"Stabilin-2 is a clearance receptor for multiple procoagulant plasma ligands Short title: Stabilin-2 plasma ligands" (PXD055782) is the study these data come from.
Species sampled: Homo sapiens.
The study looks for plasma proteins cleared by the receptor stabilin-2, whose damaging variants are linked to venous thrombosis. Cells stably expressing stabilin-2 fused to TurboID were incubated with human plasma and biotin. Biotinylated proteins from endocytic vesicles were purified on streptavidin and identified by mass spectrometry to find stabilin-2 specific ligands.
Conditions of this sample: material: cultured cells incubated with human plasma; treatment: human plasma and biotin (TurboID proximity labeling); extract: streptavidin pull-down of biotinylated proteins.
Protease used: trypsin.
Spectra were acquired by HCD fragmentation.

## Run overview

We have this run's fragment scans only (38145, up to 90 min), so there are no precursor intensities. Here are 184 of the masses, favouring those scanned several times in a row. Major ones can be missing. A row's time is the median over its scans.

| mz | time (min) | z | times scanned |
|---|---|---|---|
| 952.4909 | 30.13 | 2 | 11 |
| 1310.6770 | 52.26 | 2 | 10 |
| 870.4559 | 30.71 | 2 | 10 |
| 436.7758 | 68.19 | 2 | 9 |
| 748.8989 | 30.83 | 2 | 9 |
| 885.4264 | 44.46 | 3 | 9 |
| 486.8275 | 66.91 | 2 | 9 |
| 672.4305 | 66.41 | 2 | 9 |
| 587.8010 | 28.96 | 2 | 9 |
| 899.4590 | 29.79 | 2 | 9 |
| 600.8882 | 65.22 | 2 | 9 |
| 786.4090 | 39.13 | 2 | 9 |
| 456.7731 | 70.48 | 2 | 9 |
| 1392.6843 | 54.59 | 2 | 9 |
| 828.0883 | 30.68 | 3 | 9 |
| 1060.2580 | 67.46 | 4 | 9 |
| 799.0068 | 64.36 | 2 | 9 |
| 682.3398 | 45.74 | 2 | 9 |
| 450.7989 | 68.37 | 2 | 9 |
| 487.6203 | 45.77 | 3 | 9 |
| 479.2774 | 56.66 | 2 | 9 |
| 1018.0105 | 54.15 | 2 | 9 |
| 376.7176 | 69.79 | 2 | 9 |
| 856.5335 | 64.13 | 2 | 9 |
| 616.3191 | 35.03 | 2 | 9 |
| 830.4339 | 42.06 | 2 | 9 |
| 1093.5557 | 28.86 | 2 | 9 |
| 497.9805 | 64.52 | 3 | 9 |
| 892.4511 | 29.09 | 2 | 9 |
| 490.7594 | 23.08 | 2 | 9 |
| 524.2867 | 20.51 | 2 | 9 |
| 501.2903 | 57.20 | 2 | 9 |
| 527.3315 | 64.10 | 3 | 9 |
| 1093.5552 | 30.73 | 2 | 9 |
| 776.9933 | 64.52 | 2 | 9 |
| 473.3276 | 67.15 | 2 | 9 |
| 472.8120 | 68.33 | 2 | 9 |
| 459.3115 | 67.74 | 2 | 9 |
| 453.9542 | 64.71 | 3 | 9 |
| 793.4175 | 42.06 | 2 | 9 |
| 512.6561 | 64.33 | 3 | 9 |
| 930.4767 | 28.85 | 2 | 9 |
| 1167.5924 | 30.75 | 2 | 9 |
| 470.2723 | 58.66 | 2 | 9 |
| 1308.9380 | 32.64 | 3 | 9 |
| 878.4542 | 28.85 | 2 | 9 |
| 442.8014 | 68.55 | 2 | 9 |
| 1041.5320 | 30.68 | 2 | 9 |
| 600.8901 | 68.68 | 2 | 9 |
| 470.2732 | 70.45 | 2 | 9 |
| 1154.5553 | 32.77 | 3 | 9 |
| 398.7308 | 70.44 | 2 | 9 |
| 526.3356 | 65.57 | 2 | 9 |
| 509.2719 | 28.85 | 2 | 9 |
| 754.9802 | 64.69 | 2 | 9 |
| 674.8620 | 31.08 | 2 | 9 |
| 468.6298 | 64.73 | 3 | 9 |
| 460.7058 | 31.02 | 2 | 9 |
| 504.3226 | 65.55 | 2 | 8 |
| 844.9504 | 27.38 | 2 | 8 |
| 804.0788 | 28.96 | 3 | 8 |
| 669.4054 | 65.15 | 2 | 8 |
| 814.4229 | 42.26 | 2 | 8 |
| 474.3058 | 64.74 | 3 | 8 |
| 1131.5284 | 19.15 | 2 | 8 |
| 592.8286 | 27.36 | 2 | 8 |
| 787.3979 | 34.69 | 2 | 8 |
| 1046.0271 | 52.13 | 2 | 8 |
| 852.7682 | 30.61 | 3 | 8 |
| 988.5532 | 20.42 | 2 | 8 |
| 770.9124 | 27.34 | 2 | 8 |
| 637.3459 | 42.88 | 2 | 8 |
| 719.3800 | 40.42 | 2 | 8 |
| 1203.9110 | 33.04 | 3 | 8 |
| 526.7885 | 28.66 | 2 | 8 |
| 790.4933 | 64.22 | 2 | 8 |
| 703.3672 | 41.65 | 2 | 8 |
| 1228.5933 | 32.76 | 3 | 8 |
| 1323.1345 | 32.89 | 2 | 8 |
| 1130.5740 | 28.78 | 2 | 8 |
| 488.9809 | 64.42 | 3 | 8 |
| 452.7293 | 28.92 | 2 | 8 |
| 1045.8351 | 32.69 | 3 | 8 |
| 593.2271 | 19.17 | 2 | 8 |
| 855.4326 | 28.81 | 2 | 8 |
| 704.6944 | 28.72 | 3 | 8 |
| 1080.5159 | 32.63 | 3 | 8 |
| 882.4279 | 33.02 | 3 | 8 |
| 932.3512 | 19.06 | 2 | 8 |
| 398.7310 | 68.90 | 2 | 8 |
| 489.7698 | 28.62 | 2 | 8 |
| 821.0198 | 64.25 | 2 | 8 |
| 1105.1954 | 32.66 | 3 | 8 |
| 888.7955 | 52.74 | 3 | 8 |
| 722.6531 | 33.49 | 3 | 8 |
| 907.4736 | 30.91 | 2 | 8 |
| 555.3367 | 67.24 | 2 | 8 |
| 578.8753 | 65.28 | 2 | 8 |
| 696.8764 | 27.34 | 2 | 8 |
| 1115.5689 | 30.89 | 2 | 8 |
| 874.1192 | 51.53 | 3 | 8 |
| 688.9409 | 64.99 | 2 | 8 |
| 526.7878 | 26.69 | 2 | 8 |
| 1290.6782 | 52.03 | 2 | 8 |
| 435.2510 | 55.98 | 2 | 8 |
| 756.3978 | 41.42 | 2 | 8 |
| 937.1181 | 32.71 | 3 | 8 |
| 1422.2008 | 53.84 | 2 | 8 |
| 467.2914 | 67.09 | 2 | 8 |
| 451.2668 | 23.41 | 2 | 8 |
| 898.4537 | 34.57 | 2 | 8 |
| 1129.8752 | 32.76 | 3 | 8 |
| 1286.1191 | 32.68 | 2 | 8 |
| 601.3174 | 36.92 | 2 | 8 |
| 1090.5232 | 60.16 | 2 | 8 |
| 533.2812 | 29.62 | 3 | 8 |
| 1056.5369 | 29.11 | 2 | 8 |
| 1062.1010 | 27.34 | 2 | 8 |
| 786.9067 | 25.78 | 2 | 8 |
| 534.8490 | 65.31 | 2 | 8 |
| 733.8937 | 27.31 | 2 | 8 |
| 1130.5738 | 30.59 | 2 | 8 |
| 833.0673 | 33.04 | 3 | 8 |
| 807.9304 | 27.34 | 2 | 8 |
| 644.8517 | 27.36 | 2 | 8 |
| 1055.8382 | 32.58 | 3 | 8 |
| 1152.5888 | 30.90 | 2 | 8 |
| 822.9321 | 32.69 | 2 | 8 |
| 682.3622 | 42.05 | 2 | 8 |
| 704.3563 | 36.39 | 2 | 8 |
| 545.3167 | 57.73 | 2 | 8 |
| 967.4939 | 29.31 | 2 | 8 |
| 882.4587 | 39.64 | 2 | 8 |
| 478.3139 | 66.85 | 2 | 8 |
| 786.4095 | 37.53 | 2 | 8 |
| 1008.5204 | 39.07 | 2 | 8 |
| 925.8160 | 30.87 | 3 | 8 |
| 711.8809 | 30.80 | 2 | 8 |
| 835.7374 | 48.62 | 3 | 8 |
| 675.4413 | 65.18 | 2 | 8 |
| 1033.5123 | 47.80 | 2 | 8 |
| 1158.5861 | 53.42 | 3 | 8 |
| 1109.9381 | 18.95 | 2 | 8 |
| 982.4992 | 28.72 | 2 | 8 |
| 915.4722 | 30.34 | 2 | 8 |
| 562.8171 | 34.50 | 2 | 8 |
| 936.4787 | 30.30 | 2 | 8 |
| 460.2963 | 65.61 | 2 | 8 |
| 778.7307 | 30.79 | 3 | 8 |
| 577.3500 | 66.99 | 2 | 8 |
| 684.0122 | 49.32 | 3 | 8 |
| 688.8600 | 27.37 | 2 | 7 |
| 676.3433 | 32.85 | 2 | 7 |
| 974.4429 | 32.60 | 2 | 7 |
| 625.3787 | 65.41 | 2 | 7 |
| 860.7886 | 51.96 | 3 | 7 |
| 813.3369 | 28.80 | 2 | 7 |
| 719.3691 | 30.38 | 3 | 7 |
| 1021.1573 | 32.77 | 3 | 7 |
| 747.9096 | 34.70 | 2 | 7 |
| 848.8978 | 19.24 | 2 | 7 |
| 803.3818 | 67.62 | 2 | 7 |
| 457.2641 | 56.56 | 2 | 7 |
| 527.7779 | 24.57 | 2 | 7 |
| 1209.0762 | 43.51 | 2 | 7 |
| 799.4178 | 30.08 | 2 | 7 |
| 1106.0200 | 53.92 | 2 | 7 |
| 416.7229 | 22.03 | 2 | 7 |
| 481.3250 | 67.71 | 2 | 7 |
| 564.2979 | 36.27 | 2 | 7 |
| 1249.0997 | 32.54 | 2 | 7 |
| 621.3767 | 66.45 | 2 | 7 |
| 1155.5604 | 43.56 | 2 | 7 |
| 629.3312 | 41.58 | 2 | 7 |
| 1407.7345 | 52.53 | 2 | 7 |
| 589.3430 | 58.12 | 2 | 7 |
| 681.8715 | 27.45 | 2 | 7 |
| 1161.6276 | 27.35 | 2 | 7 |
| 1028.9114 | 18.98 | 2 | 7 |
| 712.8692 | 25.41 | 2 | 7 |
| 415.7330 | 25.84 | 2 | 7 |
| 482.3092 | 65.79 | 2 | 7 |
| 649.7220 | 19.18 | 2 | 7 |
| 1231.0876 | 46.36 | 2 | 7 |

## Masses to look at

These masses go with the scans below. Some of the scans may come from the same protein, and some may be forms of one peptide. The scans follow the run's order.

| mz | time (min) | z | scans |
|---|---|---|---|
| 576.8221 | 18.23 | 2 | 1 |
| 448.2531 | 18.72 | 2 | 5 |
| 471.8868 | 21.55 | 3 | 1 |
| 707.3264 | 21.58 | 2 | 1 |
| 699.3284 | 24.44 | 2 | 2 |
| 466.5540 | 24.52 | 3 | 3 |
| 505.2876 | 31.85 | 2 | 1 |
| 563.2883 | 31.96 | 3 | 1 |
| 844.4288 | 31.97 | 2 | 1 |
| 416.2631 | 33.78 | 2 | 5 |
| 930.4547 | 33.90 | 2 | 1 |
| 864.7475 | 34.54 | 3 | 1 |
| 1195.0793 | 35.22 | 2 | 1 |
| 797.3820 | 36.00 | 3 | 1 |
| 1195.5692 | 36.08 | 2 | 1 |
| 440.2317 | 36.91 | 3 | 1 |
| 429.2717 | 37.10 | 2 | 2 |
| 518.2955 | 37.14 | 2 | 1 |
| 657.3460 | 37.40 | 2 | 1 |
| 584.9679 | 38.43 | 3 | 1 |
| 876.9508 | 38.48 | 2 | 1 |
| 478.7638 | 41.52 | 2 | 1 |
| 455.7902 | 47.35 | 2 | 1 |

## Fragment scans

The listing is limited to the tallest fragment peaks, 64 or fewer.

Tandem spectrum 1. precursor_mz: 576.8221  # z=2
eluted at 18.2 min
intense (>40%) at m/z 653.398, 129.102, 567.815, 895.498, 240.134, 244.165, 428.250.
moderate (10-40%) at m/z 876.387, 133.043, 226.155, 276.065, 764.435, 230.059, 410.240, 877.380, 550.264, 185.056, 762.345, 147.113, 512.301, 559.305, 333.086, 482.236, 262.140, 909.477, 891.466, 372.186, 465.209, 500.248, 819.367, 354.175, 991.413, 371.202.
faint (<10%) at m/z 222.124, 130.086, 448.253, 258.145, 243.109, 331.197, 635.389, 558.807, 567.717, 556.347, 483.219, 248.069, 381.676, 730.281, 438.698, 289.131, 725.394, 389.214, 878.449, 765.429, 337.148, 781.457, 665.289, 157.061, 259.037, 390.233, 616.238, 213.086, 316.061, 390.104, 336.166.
Best candidate: EKNQPKPSPK 0.99
From: Alpha-2-macroglobulin receptor-associated protein (LRPAP1, P30533)
Matched peaks: 147.11 y1, 244.17 y2, 331.20 y3, 428.25 y4, 556.35 y5, 653.40 y6, 781.46 y7, 895.50 y8, 448.25 y8²⁺, 512.30 y9²⁺, 258.15 b2, 372.19 b3, 500.25 b4, 725.39 b6, 909.48 b8, 129.10 y1-H2O, 130.09 y1-NH3, 226.16 y2-H2O, 410.24 y4-H2O, 635.39 y6-H2O, 764.44 y7-NH3, 240.13 b2-H2O, 354.18 b3-H2O, 482.24 b4-H2O, 483.22 b4-NH3, 891.47 b8-H2O, 567.82 prec-H2O²⁺, 243.11 int NQ, 371.20 int KNQ

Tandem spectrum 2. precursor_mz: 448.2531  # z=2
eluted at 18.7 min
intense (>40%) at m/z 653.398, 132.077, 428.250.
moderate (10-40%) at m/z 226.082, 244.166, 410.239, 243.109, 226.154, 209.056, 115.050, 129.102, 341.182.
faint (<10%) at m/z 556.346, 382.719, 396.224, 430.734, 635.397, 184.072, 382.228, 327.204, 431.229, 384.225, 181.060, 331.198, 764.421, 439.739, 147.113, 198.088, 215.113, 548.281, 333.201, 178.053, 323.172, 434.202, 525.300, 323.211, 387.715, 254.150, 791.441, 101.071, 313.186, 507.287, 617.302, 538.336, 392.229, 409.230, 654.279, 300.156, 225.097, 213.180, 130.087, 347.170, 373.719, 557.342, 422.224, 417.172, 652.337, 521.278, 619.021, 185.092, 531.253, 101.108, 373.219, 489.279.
Against scan 1, this peptide measures about 257.14 Da lighter. Recurring here: scan 1's y1, y2, y3, y4, y5 and y6. Shifted by that mass: that scan's b4 to 243.11 (b2 here), b8 to 652.34 (b6 here).
Best candidate: NQPKPSPK 0.99
From: Alpha-2-macroglobulin receptor-associated protein (LRPAP1, P30533)
Matched peaks: 147.11 y1, 244.17 y2, 331.20 y3, 428.25 y4, 556.35 y5, 653.40 y6, 327.20 y6²⁺, 243.11 b2, 652.34 b6, 129.10 y1-H2O, 130.09 y1-NH3, 226.15 y2-H2O, 313.19 y3-H2O, 410.24 y4-H2O, 538.34 y5-H2O, 382.23 y7-H2O²⁺, 382.72 y7-NH3²⁺, 225.10 b2-H2O, 226.08 b2-NH3, 548.28 b5-NH3, 215.11 a2, 439.74 prec-NH3²⁺, 185.09 int PS, 101.07 Q immonium, 101.11 K immonium

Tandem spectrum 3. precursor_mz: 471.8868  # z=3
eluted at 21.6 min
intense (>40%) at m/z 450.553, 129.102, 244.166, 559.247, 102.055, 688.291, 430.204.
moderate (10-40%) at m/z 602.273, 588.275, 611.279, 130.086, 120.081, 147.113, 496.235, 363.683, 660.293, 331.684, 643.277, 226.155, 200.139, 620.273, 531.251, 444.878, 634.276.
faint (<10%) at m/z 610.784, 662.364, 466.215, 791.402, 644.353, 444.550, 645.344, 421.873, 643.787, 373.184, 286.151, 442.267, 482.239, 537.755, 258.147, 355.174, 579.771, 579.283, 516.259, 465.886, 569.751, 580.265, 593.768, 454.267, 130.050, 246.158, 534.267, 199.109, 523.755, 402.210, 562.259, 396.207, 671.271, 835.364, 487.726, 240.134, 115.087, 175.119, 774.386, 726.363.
Best candidate: RESGEEFRM[Oxidation]EK 0.99
From: Alpha-2-macroglobulin receptor-associated protein (LRPAP1, P30533)
Matched peaks: 147.11 y1, 726.36 y5, 363.68 y5²⁺, 286.15 b2, 373.18 b3, 430.20 b4, 559.25 b5, 688.29 b6, 835.36 b7, 496.24 b8²⁺, 569.75 b9²⁺, 634.28 b10²⁺, 129.10 y1-H2O, 130.09 y1-NH3, 258.15 y2-H2O, 562.26 y4-NH3, 662.36 y5-CH4SO, 331.68 y5-CH4SO²⁺, 791.40 y6-CH4SO, 620.27 y10-H2O²⁺, 355.17 b3-H2O, 671.27 b6-NH3, 487.73 b8-NH3²⁺, 402.21 a4, 531.25 a5, 660.29 a6, 450.55 prec-CH4SO³⁺, 465.89 prec-H2O³⁺, 466.22 prec-NH3³⁺, 102.06 E immonium, 120.08 F immonium

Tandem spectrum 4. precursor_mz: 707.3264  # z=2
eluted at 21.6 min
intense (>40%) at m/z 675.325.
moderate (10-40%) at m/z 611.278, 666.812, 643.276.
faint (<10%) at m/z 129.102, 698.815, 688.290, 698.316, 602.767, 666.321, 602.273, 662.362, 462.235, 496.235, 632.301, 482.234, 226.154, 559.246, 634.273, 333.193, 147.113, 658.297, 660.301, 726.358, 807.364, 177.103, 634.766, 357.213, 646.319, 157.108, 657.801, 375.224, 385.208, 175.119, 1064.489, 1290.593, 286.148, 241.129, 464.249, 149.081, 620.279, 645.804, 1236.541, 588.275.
Same neutral mass as scan 3, in a different charge state and at about the same time. Recurring here: scan 3's b2, b5, b6, b8²⁺, b10²⁺, y1 and y5.
Best candidate: RESGEEFRM[Oxidation]EK 0.90
From: Alpha-2-macroglobulin receptor-associated protein (LRPAP1, P30533)
Matched peaks: 147.11 y1, 726.36 y5, 286.15 b2, 559.25 b5, 688.29 b6, 496.24 b8²⁺, 634.27 b10²⁺, 129.10 y1-H2O, 662.36 y5-CH4SO, 675.33 prec-CH4SO²⁺, 698.32 prec-H2O²⁺, 698.82 prec-NH3²⁺

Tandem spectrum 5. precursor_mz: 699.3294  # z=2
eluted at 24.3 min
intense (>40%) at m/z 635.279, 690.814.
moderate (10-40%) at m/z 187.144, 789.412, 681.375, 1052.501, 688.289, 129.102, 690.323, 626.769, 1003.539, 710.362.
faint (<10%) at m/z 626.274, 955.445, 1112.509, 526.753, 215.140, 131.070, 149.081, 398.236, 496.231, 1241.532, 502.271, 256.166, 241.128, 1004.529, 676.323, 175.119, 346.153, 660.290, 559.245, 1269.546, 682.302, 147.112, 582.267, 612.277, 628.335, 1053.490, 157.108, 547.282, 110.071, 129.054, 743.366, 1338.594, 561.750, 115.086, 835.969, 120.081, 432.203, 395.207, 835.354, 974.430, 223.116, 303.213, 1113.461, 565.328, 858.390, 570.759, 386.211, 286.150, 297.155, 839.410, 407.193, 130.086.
Against scan 4, the neutral mass is about 15.99 Da lighter. Recurring here: scan 4's b2, b5, b6, b8²⁺ and y1. Moved by the same mass, divided by the ion's charge: scan 4's b10²⁺ to 626.27, y5 to 710.36.
Best candidate: RESGEEFRMEK 0.99
From: Alpha-2-macroglobulin receptor-associated protein (LRPAP1, P30533)
Matched peaks: 147.11 y1, 407.19 y3, 710.36 y5, 839.41 y6, 1112.51 y9, 1241.53 y10, 286.15 b2, 559.25 b5, 688.29 b6, 835.35 b7, 496.23 b8²⁺, 561.75 b9²⁺, 626.27 b10²⁺, 129.10 y1-H2O, 130.09 y1-NH3, 612.28 y10-H2O²⁺, 974.43 b8-NH3, 660.29 a6, 690.32 prec-H2O²⁺, 690.81 prec-NH3²⁺, 120.08 F immonium
Probably mixed in: KGC[Carbamidomethyl]PPDDIENPR [z=2] - 175.12 y1, 346.15 b3, 386.21 y3, 628.34 y5, 743.37 y6, 858.39 y7, 955.45 y8, 1052.50 y9, 1269.55 y11

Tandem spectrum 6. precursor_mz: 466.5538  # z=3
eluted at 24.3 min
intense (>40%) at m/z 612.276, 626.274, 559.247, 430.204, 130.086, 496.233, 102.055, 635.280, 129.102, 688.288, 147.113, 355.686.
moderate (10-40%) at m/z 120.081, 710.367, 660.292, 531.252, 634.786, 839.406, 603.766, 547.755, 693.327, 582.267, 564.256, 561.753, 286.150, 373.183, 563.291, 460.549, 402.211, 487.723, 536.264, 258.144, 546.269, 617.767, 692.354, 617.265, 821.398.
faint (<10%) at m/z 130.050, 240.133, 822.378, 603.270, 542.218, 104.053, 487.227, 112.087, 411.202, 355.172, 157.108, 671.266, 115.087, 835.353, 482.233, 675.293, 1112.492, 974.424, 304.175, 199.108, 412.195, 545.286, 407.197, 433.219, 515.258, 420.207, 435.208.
The same neutral mass as scan 5, at another charge and at about the same time. The peaks in common include scan 5's b7, b8²⁺, b9²⁺, b10²⁺, y1, y3, y5 and y6.
Best candidate: RESGEEFRMEK 0.99
From: Alpha-2-macroglobulin receptor-associated protein (LRPAP1, P30533)
Matched peaks: 147.11 y1, 407.20 y3, 563.29 y4, 710.37 y5, 355.69 y5²⁺, 839.41 y6, 420.21 y6²⁺, 286.15 b2, 373.18 b3, 430.20 b4, 559.25 b5, 688.29 b6, 835.35 b7, 496.23 b8²⁺, 561.75 b9²⁺, 626.27 b10²⁺, 129.10 y1-H2O, 130.09 y1-NH3, 258.14 y2-H2O, 545.29 y4-H2O, 546.27 y4-NH3, 692.35 y5-H2O, 821.40 y6-H2O, 822.38 y6-NH3, 411.20 y6-H2O²⁺, 547.76 y9-H2O²⁺, 612.28 y10-H2O²⁺, 355.17 b3-H2O, 412.20 b4-H2O, 542.22 b5-NH3, 671.27 b6-NH3, 974.42 b8-NH3, 487.23 b8-H2O²⁺, 487.72 b8-NH3²⁺, 617.27 b10-H2O²⁺, 402.21 a4, 531.25 a5, 660.29 a6, 460.55 prec-H2O³⁺, 304.18 int FR, 433.22 int EFR, 564.26 int EFRM, 102.06 E immonium, 104.05 M immonium, 112.09 R-NH3 immonium, 120.08 F immonium, 617.77 b10-H2O²⁺ 13C

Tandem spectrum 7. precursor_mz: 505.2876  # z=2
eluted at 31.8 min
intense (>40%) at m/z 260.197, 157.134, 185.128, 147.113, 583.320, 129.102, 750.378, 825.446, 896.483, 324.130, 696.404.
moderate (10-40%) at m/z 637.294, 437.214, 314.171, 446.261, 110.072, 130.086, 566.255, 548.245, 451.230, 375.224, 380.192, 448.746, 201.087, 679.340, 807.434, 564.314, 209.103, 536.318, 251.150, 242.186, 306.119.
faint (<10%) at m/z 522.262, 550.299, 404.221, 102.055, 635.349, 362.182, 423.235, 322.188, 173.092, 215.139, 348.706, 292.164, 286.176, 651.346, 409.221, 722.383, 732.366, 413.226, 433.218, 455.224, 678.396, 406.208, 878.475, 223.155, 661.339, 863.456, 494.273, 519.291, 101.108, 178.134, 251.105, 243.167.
Best candidate: LAELHADLK 0.99
From: Alpha-2-macroglobulin receptor-associated protein (LRPAP1, P30533)
Matched peaks: 147.11 y1, 260.20 y2, 375.22 y3, 446.26 y4, 583.32 y5, 292.16 y5²⁺, 696.40 y6, 348.71 y6²⁺, 825.45 y7, 413.23 y7²⁺, 896.48 y8, 448.75 y8²⁺, 185.13 b2, 314.17 b3, 564.31 b5, 635.35 b6, 750.38 b7, 863.46 b8, 129.10 y1-H2O, 130.09 y1-NH3, 242.19 y2-H2O, 243.17 y2-NH3, 678.40 y6-H2O, 807.43 y7-H2O, 404.22 y7-H2O²⁺, 878.48 y8-H2O, 732.37 b7-H2O, 157.13 a2, 286.18 a3, 536.32 a5, 722.38 a7, 173.09 int AE-CO, 201.09 int AE, 209.10 int HA, 223.16 int LH-CO, 251.15 int LH, 322.19 int LHA, 324.13 int HAD, 362.18 int ELH-H2O, 380.19 int ELH, 437.21 int LHAD, 451.23 int AELH, 101.11 K immonium, 102.06 E immonium, 110.07 H immonium

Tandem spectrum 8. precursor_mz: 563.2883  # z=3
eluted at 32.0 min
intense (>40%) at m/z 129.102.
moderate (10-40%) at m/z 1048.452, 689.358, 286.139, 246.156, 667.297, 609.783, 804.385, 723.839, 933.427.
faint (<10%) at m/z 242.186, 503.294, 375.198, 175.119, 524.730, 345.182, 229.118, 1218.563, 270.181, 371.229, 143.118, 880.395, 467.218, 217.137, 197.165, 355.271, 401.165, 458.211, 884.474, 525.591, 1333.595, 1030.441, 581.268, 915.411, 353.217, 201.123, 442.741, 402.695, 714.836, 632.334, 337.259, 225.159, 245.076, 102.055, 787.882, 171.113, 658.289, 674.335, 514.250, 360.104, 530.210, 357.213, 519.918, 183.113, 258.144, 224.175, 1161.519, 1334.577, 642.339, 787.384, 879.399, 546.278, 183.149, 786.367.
Best candidate: LKLDGLDEDGEKEAR 0.99
From: Alpha-2-macroglobulin receptor-associated protein (LRPAP1, P30533)
Matched peaks: 175.12 y1, 246.16 y2, 375.20 y3, 503.29 y4, 632.33 y5, 689.36 y6, 345.18 y6²⁺, 804.39 y7, 402.70 y7²⁺, 933.43 y8, 467.22 y8²⁺, 1048.45 y9, 524.73 y9²⁺, 581.27 y10²⁺, 1218.56 y11, 609.78 y11²⁺, 1333.60 y12, 667.30 y12²⁺, 723.84 y13²⁺, 787.88 y14²⁺, 525.59 y14³⁺, 242.19 b2, 355.27 b3, 884.47 b8, 442.74 b8²⁺, 786.37 y7-H2O, 915.41 y8-H2O, 458.21 y8-H2O²⁺, 1030.44 y9-H2O, 658.29 y12-H2O²⁺, 714.84 y13-H2O²⁺, 224.18 b2-H2O, 225.16 b2-NH3, 337.26 b3-H2O, 143.12 int GL-CO, 171.11 int GL, 201.12 int LD-CO, 229.12 int LD, 245.08 int DE, 258.14 int EK, 286.14 int LDG, 357.21 int KLD, 360.10 int DED, 401.17 int DGLD, 102.06 E immonium

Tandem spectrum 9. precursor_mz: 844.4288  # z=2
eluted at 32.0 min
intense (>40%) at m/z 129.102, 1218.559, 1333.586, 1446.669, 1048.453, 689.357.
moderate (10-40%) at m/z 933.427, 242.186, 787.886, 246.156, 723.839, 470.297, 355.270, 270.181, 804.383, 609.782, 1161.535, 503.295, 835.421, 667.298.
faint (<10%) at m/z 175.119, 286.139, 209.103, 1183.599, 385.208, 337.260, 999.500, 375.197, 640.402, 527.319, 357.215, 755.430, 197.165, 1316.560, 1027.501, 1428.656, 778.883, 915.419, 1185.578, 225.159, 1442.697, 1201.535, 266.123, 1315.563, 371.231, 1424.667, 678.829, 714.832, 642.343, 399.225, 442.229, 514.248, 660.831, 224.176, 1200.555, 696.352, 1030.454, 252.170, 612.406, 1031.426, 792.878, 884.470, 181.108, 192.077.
Same neutral mass as scan 8, at another charge and at about the same time. Recurring here: that scan's y8, y9, y11, y11²⁺, y12, y12²⁺, y13²⁺ and y14²⁺.
Best candidate: LKLDGLDEDGEKEAR 0.99
From: Alpha-2-macroglobulin receptor-associated protein (LRPAP1, P30533)
Matched peaks: 175.12 y1, 246.16 y2, 375.20 y3, 503.30 y4, 689.36 y6, 804.38 y7, 933.43 y8, 1048.45 y9, 1161.54 y10, 1218.56 y11, 609.78 y11²⁺, 1333.59 y12, 667.30 y12²⁺, 1446.67 y13, 723.84 y13²⁺, 787.89 y14²⁺, 242.19 b2, 355.27 b3, 470.30 b4, 527.32 b5, 640.40 b6, 755.43 b7, 884.47 b8, 999.50 b9, 1442.70 b13, 915.42 y8-H2O, 1031.43 y9-NH3, 1200.56 y11-H2O, 1201.54 y11-NH3, 1315.56 y12-H2O, 1316.56 y12-NH3, 1428.66 y13-H2O, 714.83 y13-H2O²⁺, 778.88 y14-H2O²⁺, 224.18 b2-H2O, 225.16 b2-NH3, 337.26 b3-H2O, 612.41 a6, 835.42 prec-H2O²⁺, 286.14 int LDG, 357.22 int KLD, 399.23 int LDGL

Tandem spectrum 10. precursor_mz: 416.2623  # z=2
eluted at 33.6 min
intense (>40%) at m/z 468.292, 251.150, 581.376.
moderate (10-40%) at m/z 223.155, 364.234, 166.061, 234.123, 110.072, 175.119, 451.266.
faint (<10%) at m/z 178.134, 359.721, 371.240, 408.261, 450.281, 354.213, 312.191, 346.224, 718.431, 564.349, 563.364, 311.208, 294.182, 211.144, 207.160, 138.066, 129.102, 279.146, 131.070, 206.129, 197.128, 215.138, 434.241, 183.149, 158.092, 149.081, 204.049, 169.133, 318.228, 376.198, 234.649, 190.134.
Best candidate: LHLPPVR 0.98
From: Alpha-2-macroglobulin receptor-associated protein (LRPAP1, P30533)
Matched peaks: 175.12 y1, 371.24 y3, 468.29 y4, 234.65 y4²⁺, 581.38 y5, 718.43 y6, 359.72 y6²⁺, 251.15 b2, 364.23 b3, 158.09 y1-NH3, 354.21 y3-NH3, 450.28 y4-H2O, 451.27 y4-NH3, 564.35 y5-NH3, 346.22 b3-H2O, 223.16 a2, 169.13 int PV-CO, 183.15 int LP-CO, 197.13 int PV, 211.14 int LP, 294.18 int PPV, 110.07 H immonium

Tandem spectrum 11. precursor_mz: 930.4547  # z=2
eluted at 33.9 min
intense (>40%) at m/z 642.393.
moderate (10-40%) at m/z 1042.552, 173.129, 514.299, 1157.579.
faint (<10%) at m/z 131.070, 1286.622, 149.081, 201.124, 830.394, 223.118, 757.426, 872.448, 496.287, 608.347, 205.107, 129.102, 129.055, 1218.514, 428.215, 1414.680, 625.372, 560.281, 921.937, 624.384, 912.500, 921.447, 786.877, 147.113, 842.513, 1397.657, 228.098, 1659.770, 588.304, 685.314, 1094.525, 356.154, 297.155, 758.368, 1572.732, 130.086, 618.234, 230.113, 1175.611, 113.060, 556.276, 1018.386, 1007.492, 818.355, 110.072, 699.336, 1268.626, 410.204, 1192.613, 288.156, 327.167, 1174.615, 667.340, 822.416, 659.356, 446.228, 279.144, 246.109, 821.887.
Best candidate: SLSGTQEDGLDDPRLEK 0.99
From: Alpha-2-macroglobulin receptor-associated protein (LRPAP1, P30533)
Matched peaks: 147.11 y1, 642.39 y5, 757.43 y6, 872.45 y7, 1042.55 y9, 1157.58 y10, 1286.62 y11, 1414.68 y12, 758.37 y13²⁺, 786.88 y14²⁺, 1659.77 y15, 830.39 y15²⁺, 201.12 b2, 288.16 b3, 446.23 b5, 818.36 b8, 1218.51 b12, 129.10 y1-H2O, 130.09 y1-NH3, 624.38 y5-H2O, 625.37 y5-NH3, 1397.66 y12-NH3, 699.34 y12-NH3²⁺, 821.89 y15-NH3²⁺, 327.17 b4-H2O, 428.22 b5-H2O, 556.28 b6-H2O, 685.31 b7-H2O, 173.13 a2, 921.45 prec-H2O²⁺, 921.94 prec-NH3²⁺, 228.10 int SGT-H2O, 230.11 int TQ, 246.11 int SGT, 496.29 int PRLE

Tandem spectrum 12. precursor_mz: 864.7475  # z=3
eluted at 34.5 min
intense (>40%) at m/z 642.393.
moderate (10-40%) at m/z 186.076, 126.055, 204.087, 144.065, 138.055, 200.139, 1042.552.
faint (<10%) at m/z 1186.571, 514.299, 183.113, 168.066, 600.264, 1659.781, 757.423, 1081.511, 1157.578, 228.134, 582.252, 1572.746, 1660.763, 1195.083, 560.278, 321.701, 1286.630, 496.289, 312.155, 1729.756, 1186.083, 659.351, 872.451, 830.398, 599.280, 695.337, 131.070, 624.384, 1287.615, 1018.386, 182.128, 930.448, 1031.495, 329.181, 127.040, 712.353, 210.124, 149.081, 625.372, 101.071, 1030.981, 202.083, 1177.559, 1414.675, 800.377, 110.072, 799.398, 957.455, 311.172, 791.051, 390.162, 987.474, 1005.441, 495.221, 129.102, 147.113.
Best candidate: QVTSNSLSGTQEDGLDDPRLEK with O-linked sugar of composition HexNAc1 (+203.079 Da) (unlocalised) 0.90
From: Alpha-2-macroglobulin receptor-associated protein (LRPAP1, P30533)
Matched peaks: 147.11 y1, 642.39 y5, 321.70 y5²⁺, 757.42 y6, 872.45 y7, 1042.55 y9, 1157.58 y10, 1286.63 y11, 1414.68 y12, 1572.75 y14, 1659.78 y15, 830.40 y15²⁺, 930.45 y17²⁺, 987.47 y18²⁺, 1030.98 y19²⁺, 1081.51 y20²⁺, 228.13 b2, 329.18 b3, 129.10 y1-H2O, 624.38 y5-H2O, 625.37 y5-NH3, 210.12 b2-H2O, 311.17 b3-H2O, 312.16 b3-NH3, 599.28 b6-H2O, 600.26 b6-NH3, 712.35 b7-H2O, 799.40 b8-H2O, 800.38 b8-NH3, 957.46 b10-H2O, 1729.76 b17-H2O, 101.07 a1, 200.14 a2, 138.06 ox HexNAc fragment, 144.07 ox HexNAc fragment, 168.07 ox HexNAc-2H2O, 186.08 ox HexNAc-H2O, 204.09 ox HexNAc, 1195.08 Y0²⁺, 202.08 int SN, 390.16 int TSNS, 496.29 int PRLE

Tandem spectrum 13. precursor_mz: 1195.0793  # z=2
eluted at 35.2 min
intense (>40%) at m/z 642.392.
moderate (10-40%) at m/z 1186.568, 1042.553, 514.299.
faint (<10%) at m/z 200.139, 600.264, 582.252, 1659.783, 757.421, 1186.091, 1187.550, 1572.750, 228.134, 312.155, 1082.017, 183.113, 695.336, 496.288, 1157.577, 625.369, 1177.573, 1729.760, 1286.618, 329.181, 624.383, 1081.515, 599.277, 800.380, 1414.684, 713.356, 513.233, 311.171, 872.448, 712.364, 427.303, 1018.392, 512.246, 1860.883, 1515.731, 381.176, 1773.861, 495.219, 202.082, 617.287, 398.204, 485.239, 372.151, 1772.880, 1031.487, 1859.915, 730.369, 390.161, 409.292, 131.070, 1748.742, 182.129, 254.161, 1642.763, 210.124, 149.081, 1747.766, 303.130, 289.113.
Relative to scan 11, the neutral mass is about 529.25 Da heavier. Recurring here: that scan's y5, y6, y7, y9, y10, y11, y12 and y15. Shifted by that mass: that scan's b2 to 730.37 (b7 here), b12 to 1747.77 (b17 here).
Best candidate: QVTSNSLSGTQEDGLDDPRLEK 0.99
From: Alpha-2-macroglobulin receptor-associated protein (LRPAP1, P30533)
Matched peaks: 642.39 y5, 757.42 y6, 872.45 y7, 1042.55 y9, 1157.58 y10, 1286.62 y11, 1414.68 y12, 1515.73 y13, 1572.75 y14, 1659.78 y15, 1772.88 y16, 1859.92 y17, 1081.52 y20²⁺, 228.13 b2, 329.18 b3, 617.29 b6, 730.37 b7, 1747.77 b17, 624.38 y5-H2O, 625.37 y5-NH3, 1642.76 y15-NH3, 210.12 b2-H2O, 311.17 b3-H2O, 312.16 b3-NH3, 398.20 b4-H2O, 512.25 b5-H2O, 513.23 b5-NH3, 599.28 b6-H2O, 600.26 b6-NH3, 712.36 b7-H2O, 713.36 b7-NH3, 800.38 b8-NH3, 1729.76 b17-H2O, 200.14 a2, 1186.57 prec-NH3²⁺, 202.08 int SN, 254.16 int PR, 289.11 int SNS, 303.13 int TSN, 390.16 int TSNS, 496.29 int PRLE, 1082.02 y20²⁺ 13C

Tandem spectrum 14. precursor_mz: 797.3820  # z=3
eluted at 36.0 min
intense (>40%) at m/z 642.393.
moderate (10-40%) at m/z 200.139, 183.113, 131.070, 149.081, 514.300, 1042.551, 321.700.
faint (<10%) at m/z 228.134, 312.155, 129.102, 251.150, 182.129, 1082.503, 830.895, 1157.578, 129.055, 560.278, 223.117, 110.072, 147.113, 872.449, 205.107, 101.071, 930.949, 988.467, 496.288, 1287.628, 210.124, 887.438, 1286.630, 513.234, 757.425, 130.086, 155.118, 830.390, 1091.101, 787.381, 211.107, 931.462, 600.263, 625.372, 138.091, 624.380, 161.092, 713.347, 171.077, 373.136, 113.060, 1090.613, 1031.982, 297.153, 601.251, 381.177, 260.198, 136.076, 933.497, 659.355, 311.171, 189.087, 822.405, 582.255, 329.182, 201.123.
Relative to scan 13, the neutral mass is about 0.98 Da heavier. The peaks in common include scan 13's b2, b3, y5, y6, y7, y9, y10 and y11.
Best candidate: QVTSNSLSGTQ[Deamidated]EDGLDDPRLEK 0.90
From: Alpha-2-macroglobulin receptor-associated protein (LRPAP1, P30533)
Matched peaks: 147.11 y1, 642.39 y5, 321.70 y5²⁺, 757.43 y6, 872.45 y7, 1042.55 y9, 1157.58 y10, 1286.63 y11, 787.38 y14²⁺, 830.90 y15²⁺, 887.44 y16²⁺, 930.95 y17²⁺, 228.13 b2, 329.18 b3, 129.10 y1-H2O, 130.09 y1-NH3, 624.38 y5-H2O, 625.37 y5-NH3, 210.12 b2-H2O, 211.11 b2-NH3, 311.17 b3-H2O, 312.16 b3-NH3, 513.23 b5-NH3, 600.26 b6-NH3, 713.35 b7-NH3, 101.07 a1, 200.14 a2, 161.09 int TS-CO, 171.08 int TS-H2O, 183.11 int VT-H2O, 189.09 int TS, 201.12 int VT, 496.29 int PRLE, 1287.63 y11 13C

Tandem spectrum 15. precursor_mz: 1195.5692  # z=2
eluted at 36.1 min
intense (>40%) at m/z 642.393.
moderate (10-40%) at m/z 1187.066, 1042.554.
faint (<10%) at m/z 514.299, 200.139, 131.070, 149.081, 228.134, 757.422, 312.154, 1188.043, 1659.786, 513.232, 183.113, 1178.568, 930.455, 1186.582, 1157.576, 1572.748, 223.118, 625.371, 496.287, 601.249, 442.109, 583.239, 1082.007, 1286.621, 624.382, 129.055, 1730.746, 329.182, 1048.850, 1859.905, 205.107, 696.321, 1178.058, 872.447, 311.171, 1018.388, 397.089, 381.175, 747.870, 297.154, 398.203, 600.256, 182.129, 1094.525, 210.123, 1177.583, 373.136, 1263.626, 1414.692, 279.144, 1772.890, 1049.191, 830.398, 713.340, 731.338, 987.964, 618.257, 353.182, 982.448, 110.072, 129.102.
The same neutral mass as scan 14, in a different charge state and at about the same time. A modification may sit on another residue here, which would move the fragments between the two sites. Recurring here: that scan's b2, b3, y5, y6, y7, y9, y10 and y11.
Best candidate: QVTSN[Deamidated]SLSGTQEDGLDDPRLEK 0.99
From: Alpha-2-macroglobulin receptor-associated protein (LRPAP1, P30533)
Matched peaks: 642.39 y5, 757.42 y6, 872.45 y7, 1042.55 y9, 1157.58 y10, 1286.62 y11, 1414.69 y12, 1572.75 y14, 1659.79 y15, 830.40 y15²⁺, 1772.89 y16, 1859.91 y17, 930.46 y17²⁺, 987.96 y18²⁺, 1082.01 y20²⁺, 228.13 b2, 329.18 b3, 129.10 y1-H2O, 624.38 y5-H2O, 625.37 y5-NH3, 210.12 b2-H2O, 311.17 b3-H2O, 312.15 b3-NH3, 398.20 b4-H2O, 513.23 b5-H2O, 600.26 b6-H2O, 601.25 b6-NH3, 713.34 b7-H2O, 1730.75 b17-H2O, 200.14 a2, 1186.58 prec-H2O²⁺, 1187.07 prec-NH3²⁺, 373.14 int QED, 496.29 int PRLE

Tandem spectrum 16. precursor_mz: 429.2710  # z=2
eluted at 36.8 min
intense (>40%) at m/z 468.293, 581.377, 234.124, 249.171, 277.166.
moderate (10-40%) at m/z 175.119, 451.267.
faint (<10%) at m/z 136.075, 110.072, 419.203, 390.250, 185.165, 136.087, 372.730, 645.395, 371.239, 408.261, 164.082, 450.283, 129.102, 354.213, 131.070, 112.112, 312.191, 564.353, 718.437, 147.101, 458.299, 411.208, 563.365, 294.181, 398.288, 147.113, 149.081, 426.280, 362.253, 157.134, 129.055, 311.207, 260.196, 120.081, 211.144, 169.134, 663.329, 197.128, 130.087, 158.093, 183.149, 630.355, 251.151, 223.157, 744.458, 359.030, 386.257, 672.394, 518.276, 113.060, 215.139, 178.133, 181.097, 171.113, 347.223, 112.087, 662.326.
Compared with scan 10, this peptide measures about 26.02 Da heavier. Shared peaks include scan 10's y1, y3, y4, y5 and y6. Moved by the same mass: that scan's b2 to 277.17, b3 to 390.25.
Best candidate: [Delta:H(2)C(2)]-LHLPPVR 0.75; alternatively something unlisted 0.25
From: Alpha-2-macroglobulin receptor-associated protein (LRPAP1, P30533), if the peptide is right
Matched peaks: 175.12 y1, 371.24 y3, 468.29 y4, 581.38 y5, 718.44 y6, 277.17 b2, 390.25 b3, 158.09 y1-NH3, 354.21 y3-NH3, 450.28 y4-H2O, 451.27 y4-NH3, 564.35 y5-NH3, 112.11 a1, 249.17 a2, 362.25 a3, 169.13 int PV-CO, 183.15 int LP-CO, 197.13 int PV, 211.14 int LP, 223.16 int HL-CO, 251.15 int HL, 294.18 int PPV, 110.07 H immonium, 112.09 R-NH3 immonium

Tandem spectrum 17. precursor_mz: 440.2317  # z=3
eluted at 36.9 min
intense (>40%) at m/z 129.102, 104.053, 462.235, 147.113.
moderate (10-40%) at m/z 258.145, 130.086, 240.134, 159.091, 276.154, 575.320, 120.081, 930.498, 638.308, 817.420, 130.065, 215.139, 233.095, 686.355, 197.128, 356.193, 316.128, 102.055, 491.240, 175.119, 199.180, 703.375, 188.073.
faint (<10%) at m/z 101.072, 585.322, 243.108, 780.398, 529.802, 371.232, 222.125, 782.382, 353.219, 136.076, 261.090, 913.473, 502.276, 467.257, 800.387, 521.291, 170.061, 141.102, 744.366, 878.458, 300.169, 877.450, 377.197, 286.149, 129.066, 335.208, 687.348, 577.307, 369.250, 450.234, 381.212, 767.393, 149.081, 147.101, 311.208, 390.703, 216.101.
Best candidate: MEKLNQLWEK 0.99
From: Alpha-2-macroglobulin receptor-associated protein (LRPAP1, P30533)
Matched peaks: 147.11 y1, 276.15 y2, 462.24 y3, 575.32 y4, 703.38 y5, 817.42 y6, 930.50 y7, 529.80 y8²⁺, 261.09 b2, 502.28 b4, 744.37 b6, 129.10 y1-H2O, 130.09 y1-NH3, 258.15 y2-H2O, 686.36 y5-NH3, 800.39 y6-NH3, 913.47 y7-NH3, 521.29 y8-NH3²⁺, 585.32 y9-H2O²⁺, 233.10 a2, 243.11 int NQ, 300.17 int LW, 316.13 int WE, 356.19 int LNQ, 101.07 Q immonium, 102.06 E immonium, 104.05 M immonium, 159.09 W immonium

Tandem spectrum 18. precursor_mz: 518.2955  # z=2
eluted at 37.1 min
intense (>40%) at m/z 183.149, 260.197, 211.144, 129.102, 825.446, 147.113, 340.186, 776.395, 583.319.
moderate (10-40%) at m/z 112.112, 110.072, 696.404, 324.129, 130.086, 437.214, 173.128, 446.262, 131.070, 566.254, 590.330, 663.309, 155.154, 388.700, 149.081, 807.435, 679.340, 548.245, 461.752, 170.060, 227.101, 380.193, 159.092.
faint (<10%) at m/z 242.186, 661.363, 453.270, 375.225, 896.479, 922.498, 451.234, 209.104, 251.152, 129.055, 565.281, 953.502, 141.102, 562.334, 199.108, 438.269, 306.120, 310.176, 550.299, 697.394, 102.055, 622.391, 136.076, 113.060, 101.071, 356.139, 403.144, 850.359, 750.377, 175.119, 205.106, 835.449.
Relative to scan 7, this peptide measures about 26.02 Da heavier. Recurring here: scan 7's y1, y2, y3, y4, y5, y6, y7 and y8. Shifted by that mass: that scan's b2 to 211.14, b3 to 340.19, b5 to 590.33, b6 to 661.36, b7 to 776.40.
Best candidate: [Delta:H(2)C(2)]-LAELHADLK 0.60; alternatively something unlisted 0.40
From: Alpha-2-macroglobulin receptor-associated protein (LRPAP1, P30533), if the peptide is right
Matched peaks: 147.11 y1, 260.20 y2, 375.23 y3, 446.26 y4, 583.32 y5, 696.40 y6, 825.45 y7, 896.48 y8, 211.14 b2, 340.19 b3, 453.27 b4, 590.33 b5, 661.36 b6, 776.40 b7, 388.70 b7²⁺, 129.10 y1-H2O, 130.09 y1-NH3, 242.19 y2-H2O, 807.44 y7-H2O, 112.11 a1, 183.15 a2, 562.33 a5, 209.10 int HA, 251.15 int LH, 324.13 int HAD, 380.19 int ELH, 437.21 int LHAD, 102.06 E immonium, 110.07 H immonium

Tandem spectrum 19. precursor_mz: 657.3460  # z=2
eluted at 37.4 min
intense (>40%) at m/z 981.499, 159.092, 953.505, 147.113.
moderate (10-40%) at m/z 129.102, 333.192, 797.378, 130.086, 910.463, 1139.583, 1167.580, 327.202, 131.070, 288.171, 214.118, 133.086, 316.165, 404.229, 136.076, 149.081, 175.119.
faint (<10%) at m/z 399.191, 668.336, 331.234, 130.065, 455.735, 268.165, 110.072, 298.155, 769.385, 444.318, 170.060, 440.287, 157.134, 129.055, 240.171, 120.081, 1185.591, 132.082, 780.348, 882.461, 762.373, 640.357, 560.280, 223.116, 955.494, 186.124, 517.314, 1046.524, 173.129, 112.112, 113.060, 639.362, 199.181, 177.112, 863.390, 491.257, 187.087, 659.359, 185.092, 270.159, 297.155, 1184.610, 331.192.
Best candidate: [Delta:H(2)C(2)]-IQERDELAWK 0.85; alternatively something unlisted 0.15
From: Alpha-2-macroglobulin receptor-associated protein (LRPAP1, P30533)
Matched peaks: 147.11 y1, 333.19 y2, 404.23 y3, 517.31 y4, 1046.52 y8, 268.17 b2, 668.34 b5, 797.38 b6, 399.19 b6²⁺, 910.46 b7, 455.74 b7²⁺, 981.50 b8, 491.26 b8²⁺, 1167.58 b9, 129.10 y1-H2O, 130.09 y1-NH3, 316.17 y2-NH3, 780.35 b6-NH3, 112.11 a1, 240.17 a2, 769.39 a6, 953.51 a8, 1139.58 a9, 159.09 W immonium

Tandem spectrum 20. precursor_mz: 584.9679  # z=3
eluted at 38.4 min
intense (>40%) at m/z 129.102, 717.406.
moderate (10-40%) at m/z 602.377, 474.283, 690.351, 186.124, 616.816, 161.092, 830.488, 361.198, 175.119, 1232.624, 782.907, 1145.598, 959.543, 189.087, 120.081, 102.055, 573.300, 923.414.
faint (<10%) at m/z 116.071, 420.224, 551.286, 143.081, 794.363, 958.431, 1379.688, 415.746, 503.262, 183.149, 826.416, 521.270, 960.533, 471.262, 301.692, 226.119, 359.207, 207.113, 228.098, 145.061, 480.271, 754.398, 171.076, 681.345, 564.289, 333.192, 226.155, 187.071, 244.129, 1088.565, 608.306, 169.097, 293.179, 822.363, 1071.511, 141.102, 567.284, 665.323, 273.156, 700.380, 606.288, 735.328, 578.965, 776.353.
Best candidate: TSGKFSGEELDKLWR 0.99
From: Alpha-2-macroglobulin receptor-associated protein (LRPAP1, P30533)
Matched peaks: 175.12 y1, 361.20 y2, 474.28 y3, 602.38 y4, 301.69 y4²⁺, 717.41 y5, 359.21 y5²⁺, 830.49 y6, 415.75 y6²⁺, 959.54 y7, 480.27 y7²⁺, 1088.57 y8, 1145.60 y9, 573.30 y9²⁺, 1232.62 y10, 616.82 y10²⁺, 1379.69 y11, 690.35 y11²⁺, 754.40 y12²⁺, 782.91 y13²⁺, 826.42 y14²⁺, 551.29 y14³⁺, 189.09 b2, 521.27 b5, 608.31 b6, 665.32 b7, 794.36 b8, 923.41 b9, 293.18 y4-NH3²⁺, 700.38 y5-NH3, 471.26 y7-H2O²⁺, 564.29 y9-H2O²⁺, 681.35 y11-H2O²⁺, 171.08 b2-H2O, 228.10 b3-H2O, 503.26 b5-H2O, 776.35 b8-H2O, 161.09 a2, 578.97 prec-H2O³⁺, 145.06 int SG, 186.12 int GK, 187.07 int GE, 244.13 int DK, 273.16 int SGK, 333.19 int GKF, 420.22 int SGKF, 102.06 E immonium, 120.08 F immonium

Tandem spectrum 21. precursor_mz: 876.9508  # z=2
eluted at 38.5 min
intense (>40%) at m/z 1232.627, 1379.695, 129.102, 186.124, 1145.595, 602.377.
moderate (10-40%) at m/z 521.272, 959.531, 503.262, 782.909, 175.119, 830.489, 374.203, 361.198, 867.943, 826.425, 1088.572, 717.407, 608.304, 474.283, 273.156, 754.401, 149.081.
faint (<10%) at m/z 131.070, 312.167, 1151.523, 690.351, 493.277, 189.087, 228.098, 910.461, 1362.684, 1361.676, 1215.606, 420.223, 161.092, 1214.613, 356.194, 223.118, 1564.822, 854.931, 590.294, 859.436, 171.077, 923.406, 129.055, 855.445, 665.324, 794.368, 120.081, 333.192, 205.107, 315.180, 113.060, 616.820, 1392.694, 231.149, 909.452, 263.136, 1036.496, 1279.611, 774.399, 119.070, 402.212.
Same neutral mass as scan 20, in a different charge state and at about the same time. Recurring here: scan 20's y9, y10, y10²⁺, y11, y11²⁺, y12²⁺, y13²⁺ and y14²⁺.
Best candidate: TSGKFSGEELDKLWR 0.99
From: Alpha-2-macroglobulin receptor-associated protein (LRPAP1, P30533)
Matched peaks: 175.12 y1, 361.20 y2, 474.28 y3, 602.38 y4, 717.41 y5, 830.49 y6, 959.53 y7, 1088.57 y8, 1145.60 y9, 1232.63 y10, 616.82 y10²⁺, 1379.70 y11, 690.35 y11²⁺, 754.40 y12²⁺, 1564.82 y13, 782.91 y13²⁺, 826.43 y14²⁺, 189.09 b2, 374.20 b4, 521.27 b5, 608.30 b6, 665.32 b7, 794.37 b8, 923.41 b9, 1036.50 b10, 1151.52 b11, 1279.61 b12, 1392.69 b13, 1214.61 y10-H2O, 1215.61 y10-NH3, 1361.68 y11-H2O, 774.40 y13-NH3²⁺, 171.08 b2-H2O, 228.10 b3-H2O, 356.19 b4-H2O, 503.26 b5-H2O, 590.29 b6-H2O, 161.09 a2, 493.28 a5, 867.94 prec-H2O²⁺, 186.12 int GK, 273.16 int SGK, 333.19 int GKF, 420.22 int SGKF, 120.08 F immonium, 1362.68 y11-H2O 13C

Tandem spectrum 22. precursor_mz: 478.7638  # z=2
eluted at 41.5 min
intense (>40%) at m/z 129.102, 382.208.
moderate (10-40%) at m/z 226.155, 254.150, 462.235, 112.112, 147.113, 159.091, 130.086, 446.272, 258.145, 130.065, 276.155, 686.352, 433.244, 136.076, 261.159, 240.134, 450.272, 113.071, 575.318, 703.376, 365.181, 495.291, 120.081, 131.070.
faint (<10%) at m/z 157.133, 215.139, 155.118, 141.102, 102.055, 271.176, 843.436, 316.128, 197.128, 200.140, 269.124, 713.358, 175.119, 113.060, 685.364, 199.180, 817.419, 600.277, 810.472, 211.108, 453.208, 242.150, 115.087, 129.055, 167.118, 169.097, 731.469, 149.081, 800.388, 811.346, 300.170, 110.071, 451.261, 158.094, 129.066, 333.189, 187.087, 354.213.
Compared with scan 17, this peptide measures about 362.16 Da lighter. Shared peaks include that scan's y1, y2, y3, y4, y5 and y6. Moved by the same mass: that scan's b6 to 382.21 (b3 here).
Best candidate: [Delta:H(2)C(2)]-LNQLWEK 0.90
From: Alpha-2-macroglobulin receptor-associated protein (LRPAP1, P30533)
Matched peaks: 147.11 y1, 276.16 y2, 462.24 y3, 575.32 y4, 703.38 y5, 817.42 y6, 254.15 b2, 382.21 b3, 495.29 b4, 129.10 y1-H2O, 130.09 y1-NH3, 258.15 y2-H2O, 685.36 y5-H2O, 686.35 y5-NH3, 800.39 y6-NH3, 365.18 b3-NH3, 112.11 a1, 226.16 a2, 354.21 a3, 242.15 int QL, 300.17 int LW, 316.13 int WE, 102.06 E immonium, 159.09 W immonium

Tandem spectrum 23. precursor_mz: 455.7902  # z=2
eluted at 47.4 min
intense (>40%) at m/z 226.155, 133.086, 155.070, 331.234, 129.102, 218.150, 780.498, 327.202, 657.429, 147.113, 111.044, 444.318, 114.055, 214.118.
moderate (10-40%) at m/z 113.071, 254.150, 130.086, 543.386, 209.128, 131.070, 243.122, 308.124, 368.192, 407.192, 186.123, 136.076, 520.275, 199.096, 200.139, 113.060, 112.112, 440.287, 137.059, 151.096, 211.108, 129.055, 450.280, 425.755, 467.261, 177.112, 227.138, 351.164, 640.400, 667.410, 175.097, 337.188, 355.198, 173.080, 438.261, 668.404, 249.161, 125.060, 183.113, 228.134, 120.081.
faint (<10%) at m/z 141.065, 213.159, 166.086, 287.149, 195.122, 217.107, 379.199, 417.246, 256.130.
Best candidate: [Delta:H(2)C(2)]-NLNVILAK 0.85; alternatively something unlisted 0.15
From: Alpha-2-macroglobulin receptor-associated protein (LRPAP1, P30533)
Matched peaks: 147.11 y1, 218.15 y2, 331.23 y3, 444.32 y4, 543.39 y5, 657.43 y6, 141.07 b1, 254.15 b2, 368.19 b3, 467.26 b4, 129.10 y1-H2O, 130.09 y1-NH3, 200.14 y2-H2O, 640.40 y6-NH3, 351.16 b3-NH3, 113.07 a1, 226.16 a2, 327.20 int LNV, 440.29 int LNVI

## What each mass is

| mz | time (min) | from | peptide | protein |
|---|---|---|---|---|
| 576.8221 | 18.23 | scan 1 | EKNQPKPSPK | LRPAP1 |
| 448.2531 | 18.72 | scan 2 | NQPKPSPK | LRPAP1 |
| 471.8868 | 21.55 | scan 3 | RESGEEFRM[Oxidation]EK | LRPAP1 |
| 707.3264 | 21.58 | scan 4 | RESGEEFRM[Oxidation]EK | LRPAP1 |
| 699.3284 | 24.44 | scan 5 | RESGEEFRMEK | LRPAP1 |
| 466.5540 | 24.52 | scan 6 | RESGEEFRMEK | LRPAP1 |
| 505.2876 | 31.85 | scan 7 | LAELHADLK | LRPAP1 |
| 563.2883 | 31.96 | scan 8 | LKLDGLDEDGEKEAR | LRPAP1 |
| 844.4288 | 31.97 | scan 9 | LKLDGLDEDGEKEAR | LRPAP1 |
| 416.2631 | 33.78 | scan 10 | LHLPPVR | LRPAP1 |
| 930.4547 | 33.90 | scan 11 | SLSGTQEDGLDDPRLEK | LRPAP1 |
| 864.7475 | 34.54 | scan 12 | QVTSNSLSGTQEDGLDDPRLEK plus O-linked sugar of composition HexNAc1 (+203.079 Da), site not determined | LRPAP1 |
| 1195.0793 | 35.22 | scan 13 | QVTSNSLSGTQEDGLDDPRLEK | LRPAP1 |
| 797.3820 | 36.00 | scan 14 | QVTSNSLSGTQ[Deamidated]EDGLDDPRLEK | LRPAP1 |
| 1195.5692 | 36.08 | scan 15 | QVTSN[Deamidated]SLSGTQEDGLDDPRLEK | LRPAP1 |
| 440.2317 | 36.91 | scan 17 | MEKLNQLWEK | LRPAP1 |
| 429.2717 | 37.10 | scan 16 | [Delta:H(2)C(2)]-LHLPPVR (uncertain) | LRPAP1, if the peptide is right |
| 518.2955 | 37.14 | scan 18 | [Delta:H(2)C(2)]-LAELHADLK (uncertain) | LRPAP1, if the peptide is right |
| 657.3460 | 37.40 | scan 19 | [Delta:H(2)C(2)]-IQERDELAWK | LRPAP1 |
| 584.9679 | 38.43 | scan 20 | TSGKFSGEELDKLWR | LRPAP1 |
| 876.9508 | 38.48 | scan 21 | TSGKFSGEELDKLWR | LRPAP1 |
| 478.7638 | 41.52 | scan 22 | [Delta:H(2)C(2)]-LNQLWEK | LRPAP1 |
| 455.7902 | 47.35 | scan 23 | [Delta:H(2)C(2)]-NLNVILAK | LRPAP1 |

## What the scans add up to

- Scans 1, 2, 3, 4, 5, 6, 7, 8, 9, 10, 11, 12, 13, 14, 15, 17, 19, 20, 21, 22 and 23: 13 peptides of Alpha-2-macroglobulin receptor-associated protein (LRPAP1, P30533). These scans cover residues 38-65, 69-94, 96-110, 114-121, 132-153 and 160-174 of its 357 residues. Scans 16 and 18 may belong here too.